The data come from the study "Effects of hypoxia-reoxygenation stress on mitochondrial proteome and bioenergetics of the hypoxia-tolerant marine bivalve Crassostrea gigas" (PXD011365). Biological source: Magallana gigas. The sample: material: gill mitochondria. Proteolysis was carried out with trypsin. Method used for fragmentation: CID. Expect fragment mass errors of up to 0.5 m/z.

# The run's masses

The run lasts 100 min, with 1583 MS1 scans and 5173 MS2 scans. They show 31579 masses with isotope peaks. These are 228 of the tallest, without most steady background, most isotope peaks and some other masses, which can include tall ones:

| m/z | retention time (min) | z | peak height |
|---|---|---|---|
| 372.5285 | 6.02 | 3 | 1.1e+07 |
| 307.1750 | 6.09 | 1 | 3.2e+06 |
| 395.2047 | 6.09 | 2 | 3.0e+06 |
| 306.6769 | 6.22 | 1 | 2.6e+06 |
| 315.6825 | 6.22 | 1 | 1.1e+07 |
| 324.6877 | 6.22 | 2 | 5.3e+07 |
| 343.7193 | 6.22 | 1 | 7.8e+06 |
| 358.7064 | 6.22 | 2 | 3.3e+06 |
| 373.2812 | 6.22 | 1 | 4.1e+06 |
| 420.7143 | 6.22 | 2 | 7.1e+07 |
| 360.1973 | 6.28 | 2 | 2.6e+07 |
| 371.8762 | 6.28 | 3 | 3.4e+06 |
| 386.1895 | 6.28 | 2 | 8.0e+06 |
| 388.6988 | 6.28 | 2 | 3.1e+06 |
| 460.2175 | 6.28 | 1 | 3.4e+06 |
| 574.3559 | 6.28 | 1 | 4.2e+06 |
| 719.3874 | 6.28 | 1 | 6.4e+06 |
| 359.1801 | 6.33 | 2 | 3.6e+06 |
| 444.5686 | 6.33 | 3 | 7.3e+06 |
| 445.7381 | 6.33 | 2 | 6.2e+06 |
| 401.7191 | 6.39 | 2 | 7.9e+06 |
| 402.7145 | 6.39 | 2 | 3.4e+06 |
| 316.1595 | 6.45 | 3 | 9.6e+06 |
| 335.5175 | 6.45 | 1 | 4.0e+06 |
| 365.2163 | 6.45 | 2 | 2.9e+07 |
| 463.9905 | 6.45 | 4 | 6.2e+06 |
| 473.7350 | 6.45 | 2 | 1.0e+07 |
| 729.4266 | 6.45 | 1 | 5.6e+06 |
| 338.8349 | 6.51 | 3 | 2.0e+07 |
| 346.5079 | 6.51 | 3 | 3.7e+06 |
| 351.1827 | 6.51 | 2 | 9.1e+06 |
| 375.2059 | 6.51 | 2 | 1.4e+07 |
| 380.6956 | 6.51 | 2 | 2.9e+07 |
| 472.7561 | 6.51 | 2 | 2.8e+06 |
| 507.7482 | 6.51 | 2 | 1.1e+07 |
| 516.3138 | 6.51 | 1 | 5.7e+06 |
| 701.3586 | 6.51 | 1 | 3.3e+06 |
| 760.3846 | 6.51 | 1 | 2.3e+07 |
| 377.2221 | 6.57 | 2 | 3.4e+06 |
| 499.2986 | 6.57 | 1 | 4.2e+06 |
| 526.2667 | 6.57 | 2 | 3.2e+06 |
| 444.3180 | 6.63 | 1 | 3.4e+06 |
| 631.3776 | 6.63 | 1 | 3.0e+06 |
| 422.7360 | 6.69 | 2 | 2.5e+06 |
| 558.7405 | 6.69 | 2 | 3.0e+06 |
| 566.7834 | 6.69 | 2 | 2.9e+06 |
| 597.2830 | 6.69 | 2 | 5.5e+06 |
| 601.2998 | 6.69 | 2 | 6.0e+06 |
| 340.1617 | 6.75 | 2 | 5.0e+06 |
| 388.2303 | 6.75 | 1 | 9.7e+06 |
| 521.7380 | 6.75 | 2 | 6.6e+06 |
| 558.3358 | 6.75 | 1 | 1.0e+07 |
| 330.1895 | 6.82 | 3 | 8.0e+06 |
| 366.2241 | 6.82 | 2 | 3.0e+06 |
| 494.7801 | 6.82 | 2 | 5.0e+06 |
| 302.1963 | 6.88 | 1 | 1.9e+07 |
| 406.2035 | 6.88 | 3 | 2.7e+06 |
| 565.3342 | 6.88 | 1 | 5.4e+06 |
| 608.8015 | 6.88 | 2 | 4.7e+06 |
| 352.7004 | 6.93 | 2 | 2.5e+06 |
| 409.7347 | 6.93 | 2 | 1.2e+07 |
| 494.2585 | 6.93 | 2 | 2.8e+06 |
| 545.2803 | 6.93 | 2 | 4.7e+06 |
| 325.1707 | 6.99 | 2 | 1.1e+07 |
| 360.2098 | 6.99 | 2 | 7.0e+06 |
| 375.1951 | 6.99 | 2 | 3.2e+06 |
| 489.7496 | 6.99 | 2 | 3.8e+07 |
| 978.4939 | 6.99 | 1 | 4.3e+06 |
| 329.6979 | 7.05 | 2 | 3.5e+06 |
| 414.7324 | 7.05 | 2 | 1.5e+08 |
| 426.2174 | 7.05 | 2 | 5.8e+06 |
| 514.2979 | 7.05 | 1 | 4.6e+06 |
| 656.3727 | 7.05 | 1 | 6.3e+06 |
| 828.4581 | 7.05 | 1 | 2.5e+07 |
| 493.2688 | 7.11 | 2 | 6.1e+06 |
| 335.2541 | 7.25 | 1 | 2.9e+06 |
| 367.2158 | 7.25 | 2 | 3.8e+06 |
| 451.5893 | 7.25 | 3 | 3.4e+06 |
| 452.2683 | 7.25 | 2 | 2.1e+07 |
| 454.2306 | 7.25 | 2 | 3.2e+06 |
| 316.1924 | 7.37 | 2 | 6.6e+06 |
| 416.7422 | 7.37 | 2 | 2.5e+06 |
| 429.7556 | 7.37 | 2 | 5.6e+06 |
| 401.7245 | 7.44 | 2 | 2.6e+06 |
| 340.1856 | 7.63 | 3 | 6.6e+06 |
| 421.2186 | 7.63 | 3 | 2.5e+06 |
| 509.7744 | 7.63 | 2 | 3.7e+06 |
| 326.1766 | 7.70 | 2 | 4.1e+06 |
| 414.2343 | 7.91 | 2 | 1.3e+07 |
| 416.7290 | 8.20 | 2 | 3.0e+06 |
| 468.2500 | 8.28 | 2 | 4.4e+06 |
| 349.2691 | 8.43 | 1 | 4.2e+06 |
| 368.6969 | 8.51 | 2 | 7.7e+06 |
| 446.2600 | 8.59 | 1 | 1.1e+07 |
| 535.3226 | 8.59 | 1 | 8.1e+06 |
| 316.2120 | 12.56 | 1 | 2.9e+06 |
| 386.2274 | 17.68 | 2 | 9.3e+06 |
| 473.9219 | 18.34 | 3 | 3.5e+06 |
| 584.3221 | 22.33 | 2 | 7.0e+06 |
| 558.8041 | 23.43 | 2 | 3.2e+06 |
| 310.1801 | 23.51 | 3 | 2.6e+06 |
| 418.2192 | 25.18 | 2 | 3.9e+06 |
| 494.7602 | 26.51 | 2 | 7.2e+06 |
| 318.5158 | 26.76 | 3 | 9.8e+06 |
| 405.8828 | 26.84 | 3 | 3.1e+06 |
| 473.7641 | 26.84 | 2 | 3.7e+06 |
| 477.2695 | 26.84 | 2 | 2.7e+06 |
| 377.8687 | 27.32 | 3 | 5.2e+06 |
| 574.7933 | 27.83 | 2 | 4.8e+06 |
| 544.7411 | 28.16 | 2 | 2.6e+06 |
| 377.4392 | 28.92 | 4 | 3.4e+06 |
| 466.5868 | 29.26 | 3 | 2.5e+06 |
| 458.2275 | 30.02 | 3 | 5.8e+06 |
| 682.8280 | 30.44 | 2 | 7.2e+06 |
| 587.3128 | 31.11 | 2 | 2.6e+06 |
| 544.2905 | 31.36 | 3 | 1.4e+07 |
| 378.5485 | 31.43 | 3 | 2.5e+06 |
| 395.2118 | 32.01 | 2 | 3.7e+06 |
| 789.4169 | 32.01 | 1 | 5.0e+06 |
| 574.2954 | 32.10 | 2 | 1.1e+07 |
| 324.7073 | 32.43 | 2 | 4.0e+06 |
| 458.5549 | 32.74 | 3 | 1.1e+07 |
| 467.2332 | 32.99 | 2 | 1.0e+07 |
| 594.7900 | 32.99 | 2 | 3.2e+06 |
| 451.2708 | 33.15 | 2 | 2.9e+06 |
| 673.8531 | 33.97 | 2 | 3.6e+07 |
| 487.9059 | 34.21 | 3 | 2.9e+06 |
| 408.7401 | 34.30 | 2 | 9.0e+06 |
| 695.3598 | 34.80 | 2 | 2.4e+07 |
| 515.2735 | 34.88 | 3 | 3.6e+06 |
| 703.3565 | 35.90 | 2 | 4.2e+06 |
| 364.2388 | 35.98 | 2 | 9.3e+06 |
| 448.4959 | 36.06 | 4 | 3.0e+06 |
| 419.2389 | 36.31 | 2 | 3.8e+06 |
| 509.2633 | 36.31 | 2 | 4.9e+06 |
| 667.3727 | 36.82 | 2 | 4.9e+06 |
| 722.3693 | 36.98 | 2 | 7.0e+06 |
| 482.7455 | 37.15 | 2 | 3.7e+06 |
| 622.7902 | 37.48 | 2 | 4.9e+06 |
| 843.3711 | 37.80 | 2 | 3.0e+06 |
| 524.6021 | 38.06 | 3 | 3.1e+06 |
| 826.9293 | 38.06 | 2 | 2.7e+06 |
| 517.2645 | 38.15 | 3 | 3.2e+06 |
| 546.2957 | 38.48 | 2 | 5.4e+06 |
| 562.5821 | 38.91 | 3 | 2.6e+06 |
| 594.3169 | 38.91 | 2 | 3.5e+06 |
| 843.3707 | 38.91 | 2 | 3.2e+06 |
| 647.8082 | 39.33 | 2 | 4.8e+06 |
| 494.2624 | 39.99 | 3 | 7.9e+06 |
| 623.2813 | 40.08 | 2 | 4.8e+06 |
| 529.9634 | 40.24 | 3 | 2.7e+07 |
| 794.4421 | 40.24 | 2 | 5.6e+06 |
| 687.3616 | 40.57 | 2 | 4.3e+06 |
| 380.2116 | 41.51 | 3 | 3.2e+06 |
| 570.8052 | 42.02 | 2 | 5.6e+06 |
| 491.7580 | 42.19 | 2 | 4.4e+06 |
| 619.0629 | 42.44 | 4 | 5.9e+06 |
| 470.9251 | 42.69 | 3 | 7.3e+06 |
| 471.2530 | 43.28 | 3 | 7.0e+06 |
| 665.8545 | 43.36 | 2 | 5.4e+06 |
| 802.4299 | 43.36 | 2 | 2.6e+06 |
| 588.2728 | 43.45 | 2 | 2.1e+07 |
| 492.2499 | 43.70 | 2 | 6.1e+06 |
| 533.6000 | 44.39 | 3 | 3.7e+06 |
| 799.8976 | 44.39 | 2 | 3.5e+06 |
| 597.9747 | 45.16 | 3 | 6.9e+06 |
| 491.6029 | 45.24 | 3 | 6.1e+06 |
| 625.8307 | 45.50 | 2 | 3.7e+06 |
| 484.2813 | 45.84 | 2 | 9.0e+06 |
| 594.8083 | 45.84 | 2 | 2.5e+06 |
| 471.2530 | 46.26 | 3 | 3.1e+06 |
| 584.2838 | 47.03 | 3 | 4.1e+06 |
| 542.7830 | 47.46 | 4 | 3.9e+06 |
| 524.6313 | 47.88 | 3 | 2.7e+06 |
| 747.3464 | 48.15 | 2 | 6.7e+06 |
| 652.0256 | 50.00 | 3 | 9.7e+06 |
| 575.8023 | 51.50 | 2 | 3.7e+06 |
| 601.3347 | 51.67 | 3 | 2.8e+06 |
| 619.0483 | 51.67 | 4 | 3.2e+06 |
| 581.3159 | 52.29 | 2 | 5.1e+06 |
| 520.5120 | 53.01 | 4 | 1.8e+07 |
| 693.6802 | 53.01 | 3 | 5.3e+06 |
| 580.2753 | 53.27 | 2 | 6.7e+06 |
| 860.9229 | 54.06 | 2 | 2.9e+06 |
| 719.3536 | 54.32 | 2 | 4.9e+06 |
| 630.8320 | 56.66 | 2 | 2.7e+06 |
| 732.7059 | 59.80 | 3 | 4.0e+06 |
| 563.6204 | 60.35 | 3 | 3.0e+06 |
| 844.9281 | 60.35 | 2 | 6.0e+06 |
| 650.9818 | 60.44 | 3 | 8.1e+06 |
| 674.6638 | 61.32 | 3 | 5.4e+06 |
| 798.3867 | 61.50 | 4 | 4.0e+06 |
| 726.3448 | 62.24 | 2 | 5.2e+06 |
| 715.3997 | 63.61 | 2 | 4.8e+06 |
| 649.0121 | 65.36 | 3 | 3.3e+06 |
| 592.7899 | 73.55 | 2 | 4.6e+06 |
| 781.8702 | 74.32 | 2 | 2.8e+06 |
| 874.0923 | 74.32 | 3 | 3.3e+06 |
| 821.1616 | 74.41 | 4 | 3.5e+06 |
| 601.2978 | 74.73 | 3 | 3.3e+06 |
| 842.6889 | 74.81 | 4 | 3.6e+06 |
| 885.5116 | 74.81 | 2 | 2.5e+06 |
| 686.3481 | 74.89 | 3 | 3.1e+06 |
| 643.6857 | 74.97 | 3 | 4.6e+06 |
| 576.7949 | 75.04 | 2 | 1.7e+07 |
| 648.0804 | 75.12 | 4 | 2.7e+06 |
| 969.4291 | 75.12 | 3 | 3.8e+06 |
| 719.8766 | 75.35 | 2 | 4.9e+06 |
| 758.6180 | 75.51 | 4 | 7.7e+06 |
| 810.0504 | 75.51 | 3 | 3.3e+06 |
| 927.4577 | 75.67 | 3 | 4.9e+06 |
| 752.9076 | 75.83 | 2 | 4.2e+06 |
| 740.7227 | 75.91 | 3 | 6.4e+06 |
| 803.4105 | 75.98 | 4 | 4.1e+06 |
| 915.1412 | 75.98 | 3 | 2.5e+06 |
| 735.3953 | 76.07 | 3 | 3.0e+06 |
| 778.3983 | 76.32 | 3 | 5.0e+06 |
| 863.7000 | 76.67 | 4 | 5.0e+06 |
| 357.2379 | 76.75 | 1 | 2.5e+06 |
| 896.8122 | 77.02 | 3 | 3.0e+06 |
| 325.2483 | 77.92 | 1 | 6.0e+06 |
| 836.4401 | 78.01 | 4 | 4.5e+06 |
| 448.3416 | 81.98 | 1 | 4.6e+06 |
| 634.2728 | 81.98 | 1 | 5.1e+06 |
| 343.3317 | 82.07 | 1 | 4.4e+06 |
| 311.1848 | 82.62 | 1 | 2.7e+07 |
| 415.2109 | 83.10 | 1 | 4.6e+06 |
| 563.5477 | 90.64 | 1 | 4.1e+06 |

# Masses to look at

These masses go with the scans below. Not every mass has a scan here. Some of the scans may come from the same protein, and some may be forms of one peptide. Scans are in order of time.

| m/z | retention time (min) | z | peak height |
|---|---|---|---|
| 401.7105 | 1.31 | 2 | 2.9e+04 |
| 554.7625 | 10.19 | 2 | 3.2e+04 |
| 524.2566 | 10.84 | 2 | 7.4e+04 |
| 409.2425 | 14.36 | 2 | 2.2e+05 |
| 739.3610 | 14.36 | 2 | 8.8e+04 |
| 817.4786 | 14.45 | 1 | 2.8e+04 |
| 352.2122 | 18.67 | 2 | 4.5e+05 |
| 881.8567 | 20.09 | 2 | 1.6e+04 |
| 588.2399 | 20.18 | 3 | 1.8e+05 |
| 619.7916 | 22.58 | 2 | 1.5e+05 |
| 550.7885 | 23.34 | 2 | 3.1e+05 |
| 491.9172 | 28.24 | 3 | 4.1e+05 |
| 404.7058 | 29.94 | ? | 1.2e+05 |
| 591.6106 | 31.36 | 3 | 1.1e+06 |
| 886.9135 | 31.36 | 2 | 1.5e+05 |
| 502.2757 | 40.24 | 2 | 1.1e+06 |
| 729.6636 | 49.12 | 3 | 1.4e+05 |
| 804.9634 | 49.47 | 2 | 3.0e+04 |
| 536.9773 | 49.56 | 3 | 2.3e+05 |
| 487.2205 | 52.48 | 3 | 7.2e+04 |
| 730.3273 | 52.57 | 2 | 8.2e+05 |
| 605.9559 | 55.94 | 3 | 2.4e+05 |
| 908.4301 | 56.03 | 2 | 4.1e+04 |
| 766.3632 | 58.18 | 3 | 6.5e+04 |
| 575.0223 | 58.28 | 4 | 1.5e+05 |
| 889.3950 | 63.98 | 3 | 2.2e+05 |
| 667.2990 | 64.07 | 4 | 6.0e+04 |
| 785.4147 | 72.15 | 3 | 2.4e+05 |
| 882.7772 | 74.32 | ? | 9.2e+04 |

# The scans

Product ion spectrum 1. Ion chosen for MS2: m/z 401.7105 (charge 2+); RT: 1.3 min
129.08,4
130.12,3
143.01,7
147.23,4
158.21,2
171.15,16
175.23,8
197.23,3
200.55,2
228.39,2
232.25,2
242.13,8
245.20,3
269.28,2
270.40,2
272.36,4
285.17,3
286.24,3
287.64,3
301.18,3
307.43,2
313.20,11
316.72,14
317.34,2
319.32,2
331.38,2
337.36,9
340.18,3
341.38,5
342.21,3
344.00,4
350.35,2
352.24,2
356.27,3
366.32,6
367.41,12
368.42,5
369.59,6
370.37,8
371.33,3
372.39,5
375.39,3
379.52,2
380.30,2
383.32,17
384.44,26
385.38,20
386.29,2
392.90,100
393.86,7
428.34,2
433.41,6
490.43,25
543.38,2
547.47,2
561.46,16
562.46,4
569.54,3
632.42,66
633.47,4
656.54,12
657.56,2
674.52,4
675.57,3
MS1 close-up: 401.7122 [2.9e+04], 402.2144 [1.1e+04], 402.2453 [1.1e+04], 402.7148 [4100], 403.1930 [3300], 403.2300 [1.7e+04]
Possible identities:
1. AVAAGNSGR, probability 0.98
Annotation: 392.90 = precursor-H2O²⁺, 632.42 = y7, 490.43 = y5, 171.15 = b2, 561.46 = y6, 316.72 = y7²⁺, 313.20 = b4, 242.13 = b3, 370.37 = b5, 175.23 = y1, 433.41 = y4, 562.46 = y6 isotope, 633.47 = y7 isotope, 371.33 = b5 isotope, 319.32 = y3

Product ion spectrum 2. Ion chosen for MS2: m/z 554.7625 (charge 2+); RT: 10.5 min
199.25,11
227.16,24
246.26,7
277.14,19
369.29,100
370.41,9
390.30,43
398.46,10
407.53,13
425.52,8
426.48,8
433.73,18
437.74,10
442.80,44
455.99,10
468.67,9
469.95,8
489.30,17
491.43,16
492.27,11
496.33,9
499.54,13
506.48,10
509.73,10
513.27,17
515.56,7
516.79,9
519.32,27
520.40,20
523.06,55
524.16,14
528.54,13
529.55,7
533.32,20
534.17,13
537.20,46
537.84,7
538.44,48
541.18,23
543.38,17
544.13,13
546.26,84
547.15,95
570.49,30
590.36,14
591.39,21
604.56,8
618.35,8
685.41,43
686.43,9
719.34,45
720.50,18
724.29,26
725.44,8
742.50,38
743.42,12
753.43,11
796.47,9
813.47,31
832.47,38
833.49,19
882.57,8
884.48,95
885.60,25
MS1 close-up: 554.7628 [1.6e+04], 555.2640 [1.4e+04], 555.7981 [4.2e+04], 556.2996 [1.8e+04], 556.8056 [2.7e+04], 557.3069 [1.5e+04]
Possible identities:
1. M[+15.9949]EITENEVK, probability 0.90
Annotation: 719.34 = y6, 390.30 = b3, 832.47 = y7, 833.49 = y7 isotope, 277.14 = b2, 720.50 = y6 isotope, 489.30 = y4, 491.43 = b4, 618.35 = y5, 246.26 = y2

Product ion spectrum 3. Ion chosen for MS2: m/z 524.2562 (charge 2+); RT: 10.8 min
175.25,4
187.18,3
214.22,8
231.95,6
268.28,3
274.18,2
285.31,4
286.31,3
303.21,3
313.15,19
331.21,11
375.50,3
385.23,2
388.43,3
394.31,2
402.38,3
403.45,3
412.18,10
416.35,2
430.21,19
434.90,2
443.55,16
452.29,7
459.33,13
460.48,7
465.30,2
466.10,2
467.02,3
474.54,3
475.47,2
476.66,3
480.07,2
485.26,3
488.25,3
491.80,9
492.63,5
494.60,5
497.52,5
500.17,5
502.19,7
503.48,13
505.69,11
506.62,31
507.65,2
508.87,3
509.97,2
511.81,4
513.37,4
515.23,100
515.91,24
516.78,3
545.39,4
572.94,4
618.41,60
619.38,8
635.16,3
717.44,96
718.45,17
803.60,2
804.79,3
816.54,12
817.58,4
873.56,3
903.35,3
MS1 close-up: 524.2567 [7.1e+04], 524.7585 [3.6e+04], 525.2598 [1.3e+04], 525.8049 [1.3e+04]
Possible identities:
1. SGSVVDDNVR, probability 0.99
Annotation: 515.23 = precursor-H2O²⁺, 717.44 = y6, 618.41 = y5, 313.15 = b4-H2O, 430.21 = b5, 718.45 = y6 isotope, 443.55 = y8-H2O²⁺, 503.48 = y4, 816.54 = y7, 331.21 = b4, 412.18 = b5-H2O, 619.38 = y5 isotope, 214.22 = b3-H2O, 545.39 = b6, 175.25 = y1, 817.58 = y7 isotope, 873.56 = b9, 303.21 = a4, 388.43 = y3, 274.18 = y2

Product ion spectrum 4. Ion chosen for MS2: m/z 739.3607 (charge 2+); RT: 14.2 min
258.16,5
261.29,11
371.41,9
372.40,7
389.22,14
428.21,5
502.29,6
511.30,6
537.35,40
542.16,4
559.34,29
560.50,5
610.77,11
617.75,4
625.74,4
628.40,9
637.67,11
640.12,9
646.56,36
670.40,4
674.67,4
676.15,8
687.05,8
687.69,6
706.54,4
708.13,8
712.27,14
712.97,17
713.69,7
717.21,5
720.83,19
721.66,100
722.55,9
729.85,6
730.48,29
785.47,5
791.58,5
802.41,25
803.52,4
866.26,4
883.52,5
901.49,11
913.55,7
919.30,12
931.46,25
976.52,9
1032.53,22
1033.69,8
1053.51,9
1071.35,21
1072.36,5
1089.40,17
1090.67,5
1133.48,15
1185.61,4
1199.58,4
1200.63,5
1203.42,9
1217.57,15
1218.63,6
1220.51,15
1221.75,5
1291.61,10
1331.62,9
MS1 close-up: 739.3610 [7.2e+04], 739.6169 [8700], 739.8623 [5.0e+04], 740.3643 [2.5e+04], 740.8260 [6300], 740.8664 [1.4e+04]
Possible identities:
1. SVASTTEDQGLQNK, probability 0.99
Annotation: 646.56 = y12²⁺, 730.48 = precursor-H2O²⁺, 559.34 = y5, 802.41 = y7, 931.46 = y8, 1032.53 = y9, 1089.40 = b11, 1133.48 = y10, 1220.51 = y11, 1217.57 = b12, 389.22 = y3, 919.30 = b9, 261.29 = y2, 610.77 = y11²⁺, 901.49 = b9-H2O, 1291.61 = y12, 976.52 = b10, 1331.62 = b13, 1033.69 = y9 isotope, 913.55 = y8-H2O, 502.29 = y4, 1218.63 = b12 isotope, 785.47 = y7-NH3, 428.21 = b5-H2O, 258.16 = b3, 1200.63 = b12-NH3, 560.50 = y5 isotope, 670.40 = y6-NH3, 1199.58 = b12-H2O, 803.52 = y7 isotope

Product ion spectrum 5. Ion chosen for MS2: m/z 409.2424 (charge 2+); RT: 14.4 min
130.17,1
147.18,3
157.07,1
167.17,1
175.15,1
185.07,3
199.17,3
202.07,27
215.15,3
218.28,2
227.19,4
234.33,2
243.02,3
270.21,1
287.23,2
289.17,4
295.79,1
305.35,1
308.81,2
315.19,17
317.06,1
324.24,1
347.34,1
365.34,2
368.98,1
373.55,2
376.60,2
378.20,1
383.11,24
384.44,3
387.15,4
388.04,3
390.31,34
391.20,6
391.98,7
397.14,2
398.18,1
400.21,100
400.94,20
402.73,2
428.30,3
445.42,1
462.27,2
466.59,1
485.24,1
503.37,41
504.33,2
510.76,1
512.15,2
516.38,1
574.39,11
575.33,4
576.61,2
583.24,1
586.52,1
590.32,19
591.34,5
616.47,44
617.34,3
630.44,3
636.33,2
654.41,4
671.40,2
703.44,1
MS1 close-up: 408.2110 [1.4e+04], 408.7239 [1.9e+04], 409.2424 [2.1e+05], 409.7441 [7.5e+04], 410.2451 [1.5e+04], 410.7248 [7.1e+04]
Possible identities:
1. SNLITAAK, probability 0.98
Annotation: 400.21 = precursor-H2O²⁺, 616.47 = y6, 503.37 = y5, 390.31 = y4, 202.07 = b2, 315.19 = b3, 391.20 = y4 isotope, 289.17 = y3, 654.41 = b7-NH3, 185.07 = b2-NH3, 428.30 = b4, 617.34 = y6 isotope, 147.18 = y1, 671.40 = b7, 308.81 = y6²⁺, 504.33 = y5 isotope

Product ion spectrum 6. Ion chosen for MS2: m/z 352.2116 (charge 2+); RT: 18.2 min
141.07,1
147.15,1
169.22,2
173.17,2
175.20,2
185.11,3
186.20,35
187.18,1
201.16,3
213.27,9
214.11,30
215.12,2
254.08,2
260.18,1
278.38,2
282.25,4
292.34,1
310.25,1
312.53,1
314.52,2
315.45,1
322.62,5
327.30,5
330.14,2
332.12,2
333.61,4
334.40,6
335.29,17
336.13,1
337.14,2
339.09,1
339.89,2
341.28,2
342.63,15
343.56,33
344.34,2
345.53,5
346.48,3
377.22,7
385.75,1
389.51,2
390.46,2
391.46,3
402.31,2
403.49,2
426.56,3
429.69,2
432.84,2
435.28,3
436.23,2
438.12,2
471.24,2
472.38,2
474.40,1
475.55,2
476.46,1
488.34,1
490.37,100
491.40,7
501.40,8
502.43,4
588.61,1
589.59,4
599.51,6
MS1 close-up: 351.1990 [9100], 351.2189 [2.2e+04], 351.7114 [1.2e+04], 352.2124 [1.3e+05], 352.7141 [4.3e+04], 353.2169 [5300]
Possible identities: unidentified

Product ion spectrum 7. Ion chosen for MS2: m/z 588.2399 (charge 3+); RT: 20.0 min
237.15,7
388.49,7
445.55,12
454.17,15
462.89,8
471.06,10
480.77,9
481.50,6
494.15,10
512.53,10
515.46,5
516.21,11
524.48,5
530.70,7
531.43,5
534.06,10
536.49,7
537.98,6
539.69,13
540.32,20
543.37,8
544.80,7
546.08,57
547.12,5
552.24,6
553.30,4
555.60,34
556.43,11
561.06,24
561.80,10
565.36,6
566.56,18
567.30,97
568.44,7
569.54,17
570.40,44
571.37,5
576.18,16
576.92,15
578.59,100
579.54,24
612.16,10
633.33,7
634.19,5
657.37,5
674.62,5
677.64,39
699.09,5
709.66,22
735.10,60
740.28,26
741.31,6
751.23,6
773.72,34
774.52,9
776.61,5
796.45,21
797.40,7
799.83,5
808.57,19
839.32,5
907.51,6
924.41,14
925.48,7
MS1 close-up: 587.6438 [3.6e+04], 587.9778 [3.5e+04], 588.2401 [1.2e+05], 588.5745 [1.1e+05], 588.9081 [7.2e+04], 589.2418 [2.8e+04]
Possible identities:
1. M[+15.9949]M[+15.9949]DSDQVQYEHGYK, probability 0.99
Annotation: 735.10 = y12²⁺, 677.64 = y11²⁺, 740.28 = b6, 796.45 = y6, 808.57 = y13²⁺, 576.18 = y9²⁺, 924.41 = y7, 512.53 = y8²⁺, 612.16 = b5, 462.89 = y7²⁺, 797.40 = y6 isotope, 633.33 = y5, 925.48 = y7 isotope, 741.31 = b6 isotope, 839.32 = b7

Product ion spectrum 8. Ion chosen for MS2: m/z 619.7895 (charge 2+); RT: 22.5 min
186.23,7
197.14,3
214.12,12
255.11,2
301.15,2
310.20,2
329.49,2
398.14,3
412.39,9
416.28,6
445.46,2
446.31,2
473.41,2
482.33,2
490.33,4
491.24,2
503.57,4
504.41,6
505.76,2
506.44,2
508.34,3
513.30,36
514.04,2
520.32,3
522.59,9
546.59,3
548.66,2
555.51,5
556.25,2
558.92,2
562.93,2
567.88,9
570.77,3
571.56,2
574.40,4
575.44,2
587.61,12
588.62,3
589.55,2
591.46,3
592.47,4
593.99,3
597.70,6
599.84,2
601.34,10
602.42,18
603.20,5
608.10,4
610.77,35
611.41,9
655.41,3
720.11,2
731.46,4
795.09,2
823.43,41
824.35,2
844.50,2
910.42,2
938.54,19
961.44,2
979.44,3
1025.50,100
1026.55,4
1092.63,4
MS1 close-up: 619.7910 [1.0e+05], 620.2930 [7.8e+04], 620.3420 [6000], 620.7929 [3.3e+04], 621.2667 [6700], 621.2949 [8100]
Possible identities:
1. NVSDPAM[+15.9949]M[+15.9949]TLK, probability 0.99
Annotation: 1025.50 = y9, 823.43 = y7, 513.30 = b5, 610.77 = precursor-H2O²⁺, 938.54 = y8, 214.12 = b2, 412.39 = y7²⁺, 186.23 = a2, 416.28 = b4, 1092.63 = b10, 731.46 = b7, 1026.55 = y9 isotope, 490.33 = y4-H2O, 508.34 = y4, 655.41 = y5, 979.44 = b9, 197.14 = b2-NH3, 824.35 = y7 isotope, 562.93 = y10²⁺, 961.44 = b9-H2O

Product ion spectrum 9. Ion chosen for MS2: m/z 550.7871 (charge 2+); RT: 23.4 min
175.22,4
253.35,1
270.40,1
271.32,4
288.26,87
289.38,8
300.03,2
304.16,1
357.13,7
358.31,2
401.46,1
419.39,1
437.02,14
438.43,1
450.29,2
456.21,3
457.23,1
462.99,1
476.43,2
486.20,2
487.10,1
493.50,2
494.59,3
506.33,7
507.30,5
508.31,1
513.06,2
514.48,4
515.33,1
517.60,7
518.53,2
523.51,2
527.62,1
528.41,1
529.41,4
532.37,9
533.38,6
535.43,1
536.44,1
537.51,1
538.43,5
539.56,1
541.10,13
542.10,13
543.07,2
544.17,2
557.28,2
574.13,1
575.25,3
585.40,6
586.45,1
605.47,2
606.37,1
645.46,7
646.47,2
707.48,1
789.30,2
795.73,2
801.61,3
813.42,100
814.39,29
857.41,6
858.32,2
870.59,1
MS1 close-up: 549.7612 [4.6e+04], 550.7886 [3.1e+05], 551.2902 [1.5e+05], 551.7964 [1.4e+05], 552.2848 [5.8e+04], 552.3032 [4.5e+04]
Possible identities:
1. [+42.0106]-ADAGVKNDIR, probability 0.99
Annotation: 813.42 = b8, 288.26 = y2, 814.39 = b8 isotope, 437.02 = y8²⁺, 357.13 = b4, 645.46 = y5, 175.22 = y1, 271.32 = y2-NH3, 801.61 = y7, 456.21 = b5, 494.59 = y9²⁺, 646.47 = y5 isotope, 358.31 = b4 isotope

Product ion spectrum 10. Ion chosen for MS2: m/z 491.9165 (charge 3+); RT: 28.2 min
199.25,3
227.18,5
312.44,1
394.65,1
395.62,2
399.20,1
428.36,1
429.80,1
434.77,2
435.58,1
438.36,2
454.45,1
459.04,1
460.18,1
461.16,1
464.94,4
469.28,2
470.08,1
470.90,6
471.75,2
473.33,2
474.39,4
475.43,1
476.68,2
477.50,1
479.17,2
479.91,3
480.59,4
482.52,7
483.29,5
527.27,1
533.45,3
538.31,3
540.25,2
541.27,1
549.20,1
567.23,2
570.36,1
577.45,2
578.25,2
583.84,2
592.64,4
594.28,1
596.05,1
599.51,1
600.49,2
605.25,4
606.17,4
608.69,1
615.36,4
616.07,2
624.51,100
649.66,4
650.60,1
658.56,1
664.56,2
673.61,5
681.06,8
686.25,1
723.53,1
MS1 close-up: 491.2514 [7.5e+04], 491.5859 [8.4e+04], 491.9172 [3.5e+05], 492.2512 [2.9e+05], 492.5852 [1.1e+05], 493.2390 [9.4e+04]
Possible identities:
1. LLGDSM[+15.9949]TGITNHAK, probability 0.99
Annotation: 624.51 = y12²⁺, 681.06 = y13²⁺, 227.18 = b2, 199.25 = a2, 538.31 = y10²⁺

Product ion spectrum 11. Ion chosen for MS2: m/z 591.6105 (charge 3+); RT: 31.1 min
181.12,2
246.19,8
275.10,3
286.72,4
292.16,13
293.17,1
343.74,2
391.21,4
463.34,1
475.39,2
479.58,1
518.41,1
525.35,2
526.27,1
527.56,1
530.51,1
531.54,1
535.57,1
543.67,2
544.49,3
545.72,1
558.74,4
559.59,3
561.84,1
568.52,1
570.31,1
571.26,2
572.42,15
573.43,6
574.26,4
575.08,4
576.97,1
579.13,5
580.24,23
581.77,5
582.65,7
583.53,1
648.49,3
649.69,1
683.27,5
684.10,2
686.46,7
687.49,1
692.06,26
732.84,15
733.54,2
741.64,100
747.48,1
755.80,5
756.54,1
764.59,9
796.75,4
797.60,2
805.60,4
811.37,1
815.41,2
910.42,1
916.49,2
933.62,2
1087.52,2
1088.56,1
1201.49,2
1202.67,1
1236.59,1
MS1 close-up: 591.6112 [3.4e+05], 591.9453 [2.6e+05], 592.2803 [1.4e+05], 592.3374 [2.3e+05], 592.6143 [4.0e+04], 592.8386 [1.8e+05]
Possible identities:
1. YQVSIHETENPNDAR, probability 0.99
Annotation: 741.64 = y13²⁺, 692.06 = y12²⁺, 732.84 = y13-NH3²⁺ or y13-H2O²⁺, 572.42 = y5, 292.16 = b2, 764.59 = b13²⁺, 246.19 = y2, 686.46 = y6, 391.21 = b3, 286.72 = y5²⁺, 805.60 = y14²⁺, 544.49 = b9²⁺, 275.10 = b2-NH3, 648.49 = y11²⁺, 1201.49 = b10, 1087.52 = b9, 916.49 = y8, 815.41 = y7, 687.49 = y6 isotope, 1088.56 = b9 isotope, 1202.67 = b10 isotope

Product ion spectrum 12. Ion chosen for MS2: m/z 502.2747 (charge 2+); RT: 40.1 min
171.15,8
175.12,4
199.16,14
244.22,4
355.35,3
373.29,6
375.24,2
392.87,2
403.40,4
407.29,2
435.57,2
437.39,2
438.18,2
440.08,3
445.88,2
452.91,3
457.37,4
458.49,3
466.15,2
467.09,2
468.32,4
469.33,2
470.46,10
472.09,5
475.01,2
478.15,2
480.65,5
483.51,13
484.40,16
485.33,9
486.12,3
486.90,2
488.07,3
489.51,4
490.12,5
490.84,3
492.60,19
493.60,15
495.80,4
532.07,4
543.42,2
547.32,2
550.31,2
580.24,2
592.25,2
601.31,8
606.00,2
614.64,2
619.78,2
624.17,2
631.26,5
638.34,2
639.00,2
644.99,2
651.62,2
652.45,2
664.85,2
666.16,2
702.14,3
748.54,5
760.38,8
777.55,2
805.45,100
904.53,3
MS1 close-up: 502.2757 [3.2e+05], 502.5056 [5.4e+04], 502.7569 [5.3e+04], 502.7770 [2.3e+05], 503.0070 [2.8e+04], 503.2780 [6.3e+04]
Possible identities:
1. VVGFEVEPK, probability 0.99
Annotation: 805.45 = y7, 199.16 = b2, 760.38 = b7, 171.15 = a2, 601.31 = y5, 373.29 = y3, 631.26 = b6, 748.54 = y6, 244.22 = y2, 904.53 = y8

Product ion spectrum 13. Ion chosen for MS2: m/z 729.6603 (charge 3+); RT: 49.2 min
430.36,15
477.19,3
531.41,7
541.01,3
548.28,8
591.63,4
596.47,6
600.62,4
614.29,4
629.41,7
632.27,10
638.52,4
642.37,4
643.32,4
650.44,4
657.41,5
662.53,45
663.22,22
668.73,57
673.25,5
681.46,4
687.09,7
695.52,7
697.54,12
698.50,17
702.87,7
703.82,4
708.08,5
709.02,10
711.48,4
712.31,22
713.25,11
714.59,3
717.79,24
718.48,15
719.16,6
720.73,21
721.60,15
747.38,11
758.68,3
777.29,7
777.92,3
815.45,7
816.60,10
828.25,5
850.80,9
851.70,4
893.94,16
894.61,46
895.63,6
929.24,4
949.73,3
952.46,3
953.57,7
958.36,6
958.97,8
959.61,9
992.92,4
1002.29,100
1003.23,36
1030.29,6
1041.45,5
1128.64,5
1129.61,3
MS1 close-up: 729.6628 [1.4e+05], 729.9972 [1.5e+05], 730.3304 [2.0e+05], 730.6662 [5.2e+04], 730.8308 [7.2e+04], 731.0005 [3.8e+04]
Possible identities:
1. ALSESM[+15.9949]EDLDYEDELAGKR, probability 0.98
Annotation: 1002.29 = y17²⁺, 668.73 = y17³⁺, 712.31 = y12²⁺, 893.94 = y15²⁺, 850.80 = y14²⁺, 673.25 = y6, 541.01 = y9²⁺

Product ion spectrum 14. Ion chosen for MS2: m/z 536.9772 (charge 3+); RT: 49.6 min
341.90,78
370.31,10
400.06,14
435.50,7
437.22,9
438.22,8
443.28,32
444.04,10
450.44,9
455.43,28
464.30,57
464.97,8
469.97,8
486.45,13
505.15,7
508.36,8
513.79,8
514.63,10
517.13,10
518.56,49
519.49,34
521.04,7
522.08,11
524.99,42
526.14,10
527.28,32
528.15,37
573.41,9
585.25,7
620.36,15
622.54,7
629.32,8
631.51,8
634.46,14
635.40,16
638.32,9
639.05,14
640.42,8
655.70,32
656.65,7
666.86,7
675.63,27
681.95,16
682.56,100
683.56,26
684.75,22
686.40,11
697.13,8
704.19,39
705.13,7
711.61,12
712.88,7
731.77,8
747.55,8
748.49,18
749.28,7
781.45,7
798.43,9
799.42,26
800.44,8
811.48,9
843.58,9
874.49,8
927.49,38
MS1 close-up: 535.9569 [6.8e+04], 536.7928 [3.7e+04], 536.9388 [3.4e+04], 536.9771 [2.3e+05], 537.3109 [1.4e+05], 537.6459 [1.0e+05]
Possible identities:
1. LKQPDESEPVLLLK, probability 0.99
Annotation: 682.56 = y6, 341.90 = y6²⁺, 464.30 = b8²⁺, 927.49 = b8, 455.43 = b8-H2O²⁺, 675.63 = b12²⁺ or y12-H2O²⁺, 683.56 = y6 isotope, 748.49 = y13²⁺, 620.36 = y11²⁺, 400.06 = b7²⁺, 486.45 = y4, 711.61 = b6, 370.31 = b3, 514.63 = y9²⁺, 798.43 = b7, 811.48 = y7, 781.45 = b7-NH3

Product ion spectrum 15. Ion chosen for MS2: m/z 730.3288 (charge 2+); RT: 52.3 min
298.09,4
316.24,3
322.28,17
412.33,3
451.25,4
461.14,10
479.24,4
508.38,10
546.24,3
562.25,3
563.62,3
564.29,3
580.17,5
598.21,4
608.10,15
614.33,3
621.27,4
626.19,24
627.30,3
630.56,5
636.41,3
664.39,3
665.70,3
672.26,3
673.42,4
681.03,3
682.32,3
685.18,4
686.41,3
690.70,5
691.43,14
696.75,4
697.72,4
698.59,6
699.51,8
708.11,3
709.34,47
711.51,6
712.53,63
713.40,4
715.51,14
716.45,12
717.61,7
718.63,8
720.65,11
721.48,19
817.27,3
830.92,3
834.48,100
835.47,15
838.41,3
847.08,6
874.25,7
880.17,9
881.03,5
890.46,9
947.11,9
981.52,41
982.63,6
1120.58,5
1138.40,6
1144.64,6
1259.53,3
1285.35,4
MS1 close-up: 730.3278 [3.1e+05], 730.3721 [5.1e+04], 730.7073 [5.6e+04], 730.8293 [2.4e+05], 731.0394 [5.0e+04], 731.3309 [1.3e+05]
Possible identities:
1. EADYFTPQGEFR, probability 0.99
Annotation: 834.48 = y7, 709.34 = b6-H2O, 981.52 = y8, 626.19 = b5, 721.48 = precursor-H2O²⁺, 322.28 = y2, 608.10 = b5-H2O, 835.47 = y7 isotope, 715.51 = y6-H2O, 508.38 = y4, 461.14 = b4-H2O, 982.63 = y8 isotope, 1138.40 = b10, 1144.64 = y9, 1120.58 = b10-H2O, 479.24 = b4, 598.21 = a5, 298.09 = b3-H2O, 627.30 = b5 isotope, 1259.53 = y10, 316.24 = b3, 636.41 = y5

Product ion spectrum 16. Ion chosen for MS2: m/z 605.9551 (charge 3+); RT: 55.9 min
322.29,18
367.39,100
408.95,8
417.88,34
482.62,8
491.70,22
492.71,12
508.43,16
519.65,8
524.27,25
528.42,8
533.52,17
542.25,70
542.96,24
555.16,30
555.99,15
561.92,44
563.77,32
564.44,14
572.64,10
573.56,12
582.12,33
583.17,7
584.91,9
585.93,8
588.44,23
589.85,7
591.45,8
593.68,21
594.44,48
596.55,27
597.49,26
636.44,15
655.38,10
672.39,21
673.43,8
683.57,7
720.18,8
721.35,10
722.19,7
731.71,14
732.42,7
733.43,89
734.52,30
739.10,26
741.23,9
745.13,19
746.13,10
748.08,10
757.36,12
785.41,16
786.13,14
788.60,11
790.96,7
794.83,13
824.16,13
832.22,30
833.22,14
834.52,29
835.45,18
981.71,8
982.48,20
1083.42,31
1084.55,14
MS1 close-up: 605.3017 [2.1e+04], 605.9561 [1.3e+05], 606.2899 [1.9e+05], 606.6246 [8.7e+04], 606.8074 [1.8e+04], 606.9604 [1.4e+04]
Relative to scan 15, the neutral mass is about 356.20 Da heavier. Recurring here: that scan's y2, y4, y5, y7 and y8. Shifted by that mass: that scan's b3 to 672.39 (b6 here), b5 to 982.48 (b8 here).
Possible identities:
1. DIKEADYFTPQGEFR, probability 0.99
Annotation: 367.39 = y6²⁺, 733.43 = y6, 542.25 = b9²⁺, 417.88 = y7²⁺, 1083.42 = b9, 734.52 = y6 isotope, 834.52 = y7, 491.70 = b8²⁺ or y8²⁺, 672.39 = b6, 982.48 = b8, 322.29 = y2, 508.43 = y4, 636.44 = y5, 1084.55 = b9 isotope, 748.08 = b13²⁺, 673.43 = b6 isotope, 981.71 = y8, 683.57 = b12²⁺

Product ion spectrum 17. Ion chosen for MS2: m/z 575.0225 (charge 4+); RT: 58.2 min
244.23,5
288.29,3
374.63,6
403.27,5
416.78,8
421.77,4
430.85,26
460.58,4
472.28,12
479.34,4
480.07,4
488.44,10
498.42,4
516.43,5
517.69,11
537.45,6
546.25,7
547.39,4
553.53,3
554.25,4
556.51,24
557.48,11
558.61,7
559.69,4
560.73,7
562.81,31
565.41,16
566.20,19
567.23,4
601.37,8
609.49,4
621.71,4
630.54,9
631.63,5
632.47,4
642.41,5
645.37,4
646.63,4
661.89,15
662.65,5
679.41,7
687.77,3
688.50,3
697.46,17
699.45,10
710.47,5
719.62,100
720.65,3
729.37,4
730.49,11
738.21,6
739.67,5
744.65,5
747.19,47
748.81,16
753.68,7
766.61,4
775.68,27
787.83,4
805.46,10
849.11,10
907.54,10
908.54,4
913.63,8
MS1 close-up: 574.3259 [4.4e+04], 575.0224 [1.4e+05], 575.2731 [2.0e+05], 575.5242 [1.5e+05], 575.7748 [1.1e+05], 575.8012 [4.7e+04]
Relative to scan 12, the neutral mass is about 1293.53 Da heavier. Recurring here: scan 12's y2, y5 and y7.
Possible identities:
1. YHTDDDIDYRVVGFEVEPK, probability 0.99
Annotation: 719.62 = y12²⁺, 747.19 = b12²⁺ or b6, 775.68 = b13²⁺, 430.85 = b7²⁺, 697.46 = b11²⁺, 661.89 = y11²⁺, 472.28 = y4, 517.69 = y13³⁺ or b13³⁺, 730.49 = y6-H2O, 849.11 = b14²⁺, 488.44 = b8²⁺, 805.46 = y7, 913.63 = b15²⁺, 601.37 = y5, 244.23 = y2

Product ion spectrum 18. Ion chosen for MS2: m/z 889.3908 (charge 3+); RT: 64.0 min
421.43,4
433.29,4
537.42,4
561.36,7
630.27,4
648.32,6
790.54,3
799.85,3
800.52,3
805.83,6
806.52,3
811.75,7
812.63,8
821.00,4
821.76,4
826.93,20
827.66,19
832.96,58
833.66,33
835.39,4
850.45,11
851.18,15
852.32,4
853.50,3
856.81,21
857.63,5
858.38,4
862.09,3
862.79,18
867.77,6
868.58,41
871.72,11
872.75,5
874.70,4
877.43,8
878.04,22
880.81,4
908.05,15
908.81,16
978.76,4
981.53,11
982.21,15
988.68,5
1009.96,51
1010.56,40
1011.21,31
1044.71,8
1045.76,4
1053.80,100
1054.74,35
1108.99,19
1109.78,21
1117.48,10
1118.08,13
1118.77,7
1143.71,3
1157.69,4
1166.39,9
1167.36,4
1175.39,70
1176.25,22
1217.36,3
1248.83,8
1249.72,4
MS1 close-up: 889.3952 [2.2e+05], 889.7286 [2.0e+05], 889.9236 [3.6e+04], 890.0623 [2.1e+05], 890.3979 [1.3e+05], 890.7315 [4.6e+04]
Possible identities:
1. VAM[+15.9949]DQSGFDTFAEEIGATQDSM[+15.9949]KR, probability 0.90
Annotation: 1053.80 = y19²⁺, 1175.39 = y21²⁺, 832.96 = y22³⁺, 1009.96 = y18²⁺, 856.81 = y23³⁺, 908.05 = y16²⁺, 981.53 = y17²⁺, 850.45 = y15²⁺, 1117.48 = y20²⁺, 1248.83 = y22²⁺, 561.36 = b5, 648.32 = b6, 835.39 = b8-NH3, 537.42 = y4, 630.27 = b6-H2O, 799.85 = y14²⁺

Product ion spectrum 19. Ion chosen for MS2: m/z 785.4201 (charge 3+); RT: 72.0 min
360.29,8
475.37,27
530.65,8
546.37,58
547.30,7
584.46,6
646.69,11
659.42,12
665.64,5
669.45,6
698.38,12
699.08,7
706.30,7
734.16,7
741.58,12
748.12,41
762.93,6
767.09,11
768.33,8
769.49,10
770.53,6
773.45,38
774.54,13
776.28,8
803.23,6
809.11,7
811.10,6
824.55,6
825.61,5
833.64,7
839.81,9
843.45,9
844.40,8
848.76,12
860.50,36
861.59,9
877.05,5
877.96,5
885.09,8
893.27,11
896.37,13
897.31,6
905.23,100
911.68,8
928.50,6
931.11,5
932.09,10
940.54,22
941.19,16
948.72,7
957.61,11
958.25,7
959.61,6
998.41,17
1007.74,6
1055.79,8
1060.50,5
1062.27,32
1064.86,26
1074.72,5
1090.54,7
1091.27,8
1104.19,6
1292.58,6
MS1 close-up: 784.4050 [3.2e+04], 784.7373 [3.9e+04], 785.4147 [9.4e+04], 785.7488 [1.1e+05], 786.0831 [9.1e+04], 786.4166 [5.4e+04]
Possible identities:
1. ILDVEVNKLQQDVSNIADQGR, probability 0.90
Annotation: 905.23 = b16²⁺, 546.37 = y5, 748.12 = b13²⁺ or y20³⁺, 773.45 = y7, 860.50 = y8, 1062.27 = b19²⁺, 475.37 = y4, 1064.86 = y19²⁺, 940.54 = b17²⁺, 998.41 = b18²⁺ or y18-H2O²⁺, 774.54 = y7 isotope, 698.38 = b12²⁺, 659.42 = y6, 848.76 = b15²⁺, 957.61 = y17²⁺, 893.27 = y16²⁺, 861.59 = y8 isotope, 843.45 = y8-NH3 or y15²⁺, 360.29 = y3, 911.68 = b8, 547.30 = y5 isotope, 1090.54 = b20²⁺, 669.45 = b6, 959.61 = y9, 1074.72 = y10

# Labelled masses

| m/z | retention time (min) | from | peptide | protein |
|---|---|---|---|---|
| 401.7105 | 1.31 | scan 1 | AVAAGNSGR | Talin-1 (A0A8W8NQ89) |
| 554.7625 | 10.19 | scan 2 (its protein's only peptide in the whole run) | M[+15.9949]EITENEVK | Ileal sodium/bile acid cotransporter (K1QBP6) (rests on one peptide) |
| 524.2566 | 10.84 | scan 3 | SGSVVDDNVR | Dynein axonemal heavy chain 7 (K1PBH3) |
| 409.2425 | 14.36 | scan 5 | SNLITAAK | Talin-1 (A0A8W8NQ89) |
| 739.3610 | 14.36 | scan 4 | SVASTTEDQGLQNK | Talin-1 (A0A8W8NQ89) |
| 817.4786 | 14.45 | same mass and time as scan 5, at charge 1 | SNLITAAK | Talin-1 (A0A8W8NQ89) |
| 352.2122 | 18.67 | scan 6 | unknown | - |
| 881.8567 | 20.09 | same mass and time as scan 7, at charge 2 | M[+15.9949]M[+15.9949]DSDQVQYEHGYK | Transmembrane 9 superfamily member (A0A8W8J331) |
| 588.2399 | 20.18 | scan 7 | M[+15.9949]M[+15.9949]DSDQVQYEHGYK | Transmembrane 9 superfamily member (A0A8W8J331) |
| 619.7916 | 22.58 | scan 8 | NVSDPAM[+15.9949]M[+15.9949]TLK | Talin-1 (A0A8W8NQ89) |
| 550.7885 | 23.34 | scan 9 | [+42.0106]-ADAGVKNDIR | dolichyl-diphosphooligosaccharide--protein glycotransferase (K1PH13) |
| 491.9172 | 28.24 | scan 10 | LLGDSM[+15.9949]TGITNHAK | Talin-1 (A0A8W8NQ89) |
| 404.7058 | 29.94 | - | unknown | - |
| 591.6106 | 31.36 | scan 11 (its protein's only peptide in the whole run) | YQVSIHETENPNDAR | Sodium/potassium-transporting ATPase alpha chain (B3F730) (rests on one peptide) |
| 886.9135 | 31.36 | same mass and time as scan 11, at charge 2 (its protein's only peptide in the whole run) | YQVSIHETENPNDAR | Sodium/potassium-transporting ATPase alpha chain (B3F730) (rests on one peptide) |
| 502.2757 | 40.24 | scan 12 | VVGFEVEPK | Transmembrane 9 superfamily member (A0A8W8J331) |
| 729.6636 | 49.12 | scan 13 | ALSESM[+15.9949]EDLDYEDELAGKR | Ankyrin-2 (K1Q086) |
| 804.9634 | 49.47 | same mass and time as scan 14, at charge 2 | LKQPDESEPVLLLK | Dynein axonemal heavy chain 7 (K1PBH3) |
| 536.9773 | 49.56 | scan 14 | LKQPDESEPVLLLK | Dynein axonemal heavy chain 7 (K1PBH3) |
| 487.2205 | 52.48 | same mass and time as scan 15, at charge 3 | EADYFTPQGEFR | dolichyl-diphosphooligosaccharide--protein glycotransferase (K1PH13) |
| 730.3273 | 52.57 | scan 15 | EADYFTPQGEFR | dolichyl-diphosphooligosaccharide--protein glycotransferase (K1PH13) |
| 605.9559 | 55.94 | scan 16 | DIKEADYFTPQGEFR | dolichyl-diphosphooligosaccharide--protein glycotransferase (K1PH13) |
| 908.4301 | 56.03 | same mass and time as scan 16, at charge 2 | DIKEADYFTPQGEFR | dolichyl-diphosphooligosaccharide--protein glycotransferase (K1PH13) |
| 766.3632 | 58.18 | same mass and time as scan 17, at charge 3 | YHTDDDIDYRVVGFEVEPK | Transmembrane 9 superfamily member (A0A8W8J331) |
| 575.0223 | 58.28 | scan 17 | YHTDDDIDYRVVGFEVEPK | Transmembrane 9 superfamily member (A0A8W8J331) |
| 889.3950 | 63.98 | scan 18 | VAM[+15.9949]DQSGFDTFAEEIGATQDSM[+15.9949]KR | Ankyrin-2 (K1Q086) |
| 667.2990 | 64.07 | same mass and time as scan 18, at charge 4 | VAM[+15.9949]DQSGFDTFAEEIGATQDSM[+15.9949]KR | Ankyrin-2 (K1Q086) |
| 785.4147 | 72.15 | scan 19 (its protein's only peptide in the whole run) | ILDVEVNKLQQDVSNIADQGR | Dystrophin (A0A8W8JFQ6) (rests on one peptide) |
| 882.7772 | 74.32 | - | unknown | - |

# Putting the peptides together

- Scans 1, 4, 5, 8 and 10: 5 peptides of Talin-1 (A0A8W8NQ89, Magallana gigas). These scans cover residues 620-627, 675-688, 1388-1401, 2091-2101 and 2175-2183 of its 2537 residues.
- Scans 3 and 14: 2 peptides of Dynein axonemal heavy chain 7 (CGI_10010858, K1PBH3, Magallana gigas). These scans cover residues 1559-1572 and 2297-2306 of its 4195 residues.
- Scans 7, 12 and 17: 3 peptides of Transmembrane 9 superfamily member (A0A8W8J331, Magallana gigas). These scans cover residues 142-155 and 176-194 of its 627 residues.
- Scans 9, 15 and 16: 3 peptides of dolichyl-diphosphooligosaccharide--protein glycotransferase (CGI_10012206, K1PH13, Magallana gigas). These scans cover residues 2-11 and 639-653 of its 773 residues.
- Scans 13 and 18: 2 peptides of Ankyrin-2 (CGI_10019530, K1Q086, Magallana gigas). These scans cover residues 1342-1360 and 1812-1835 of its 2733 residues.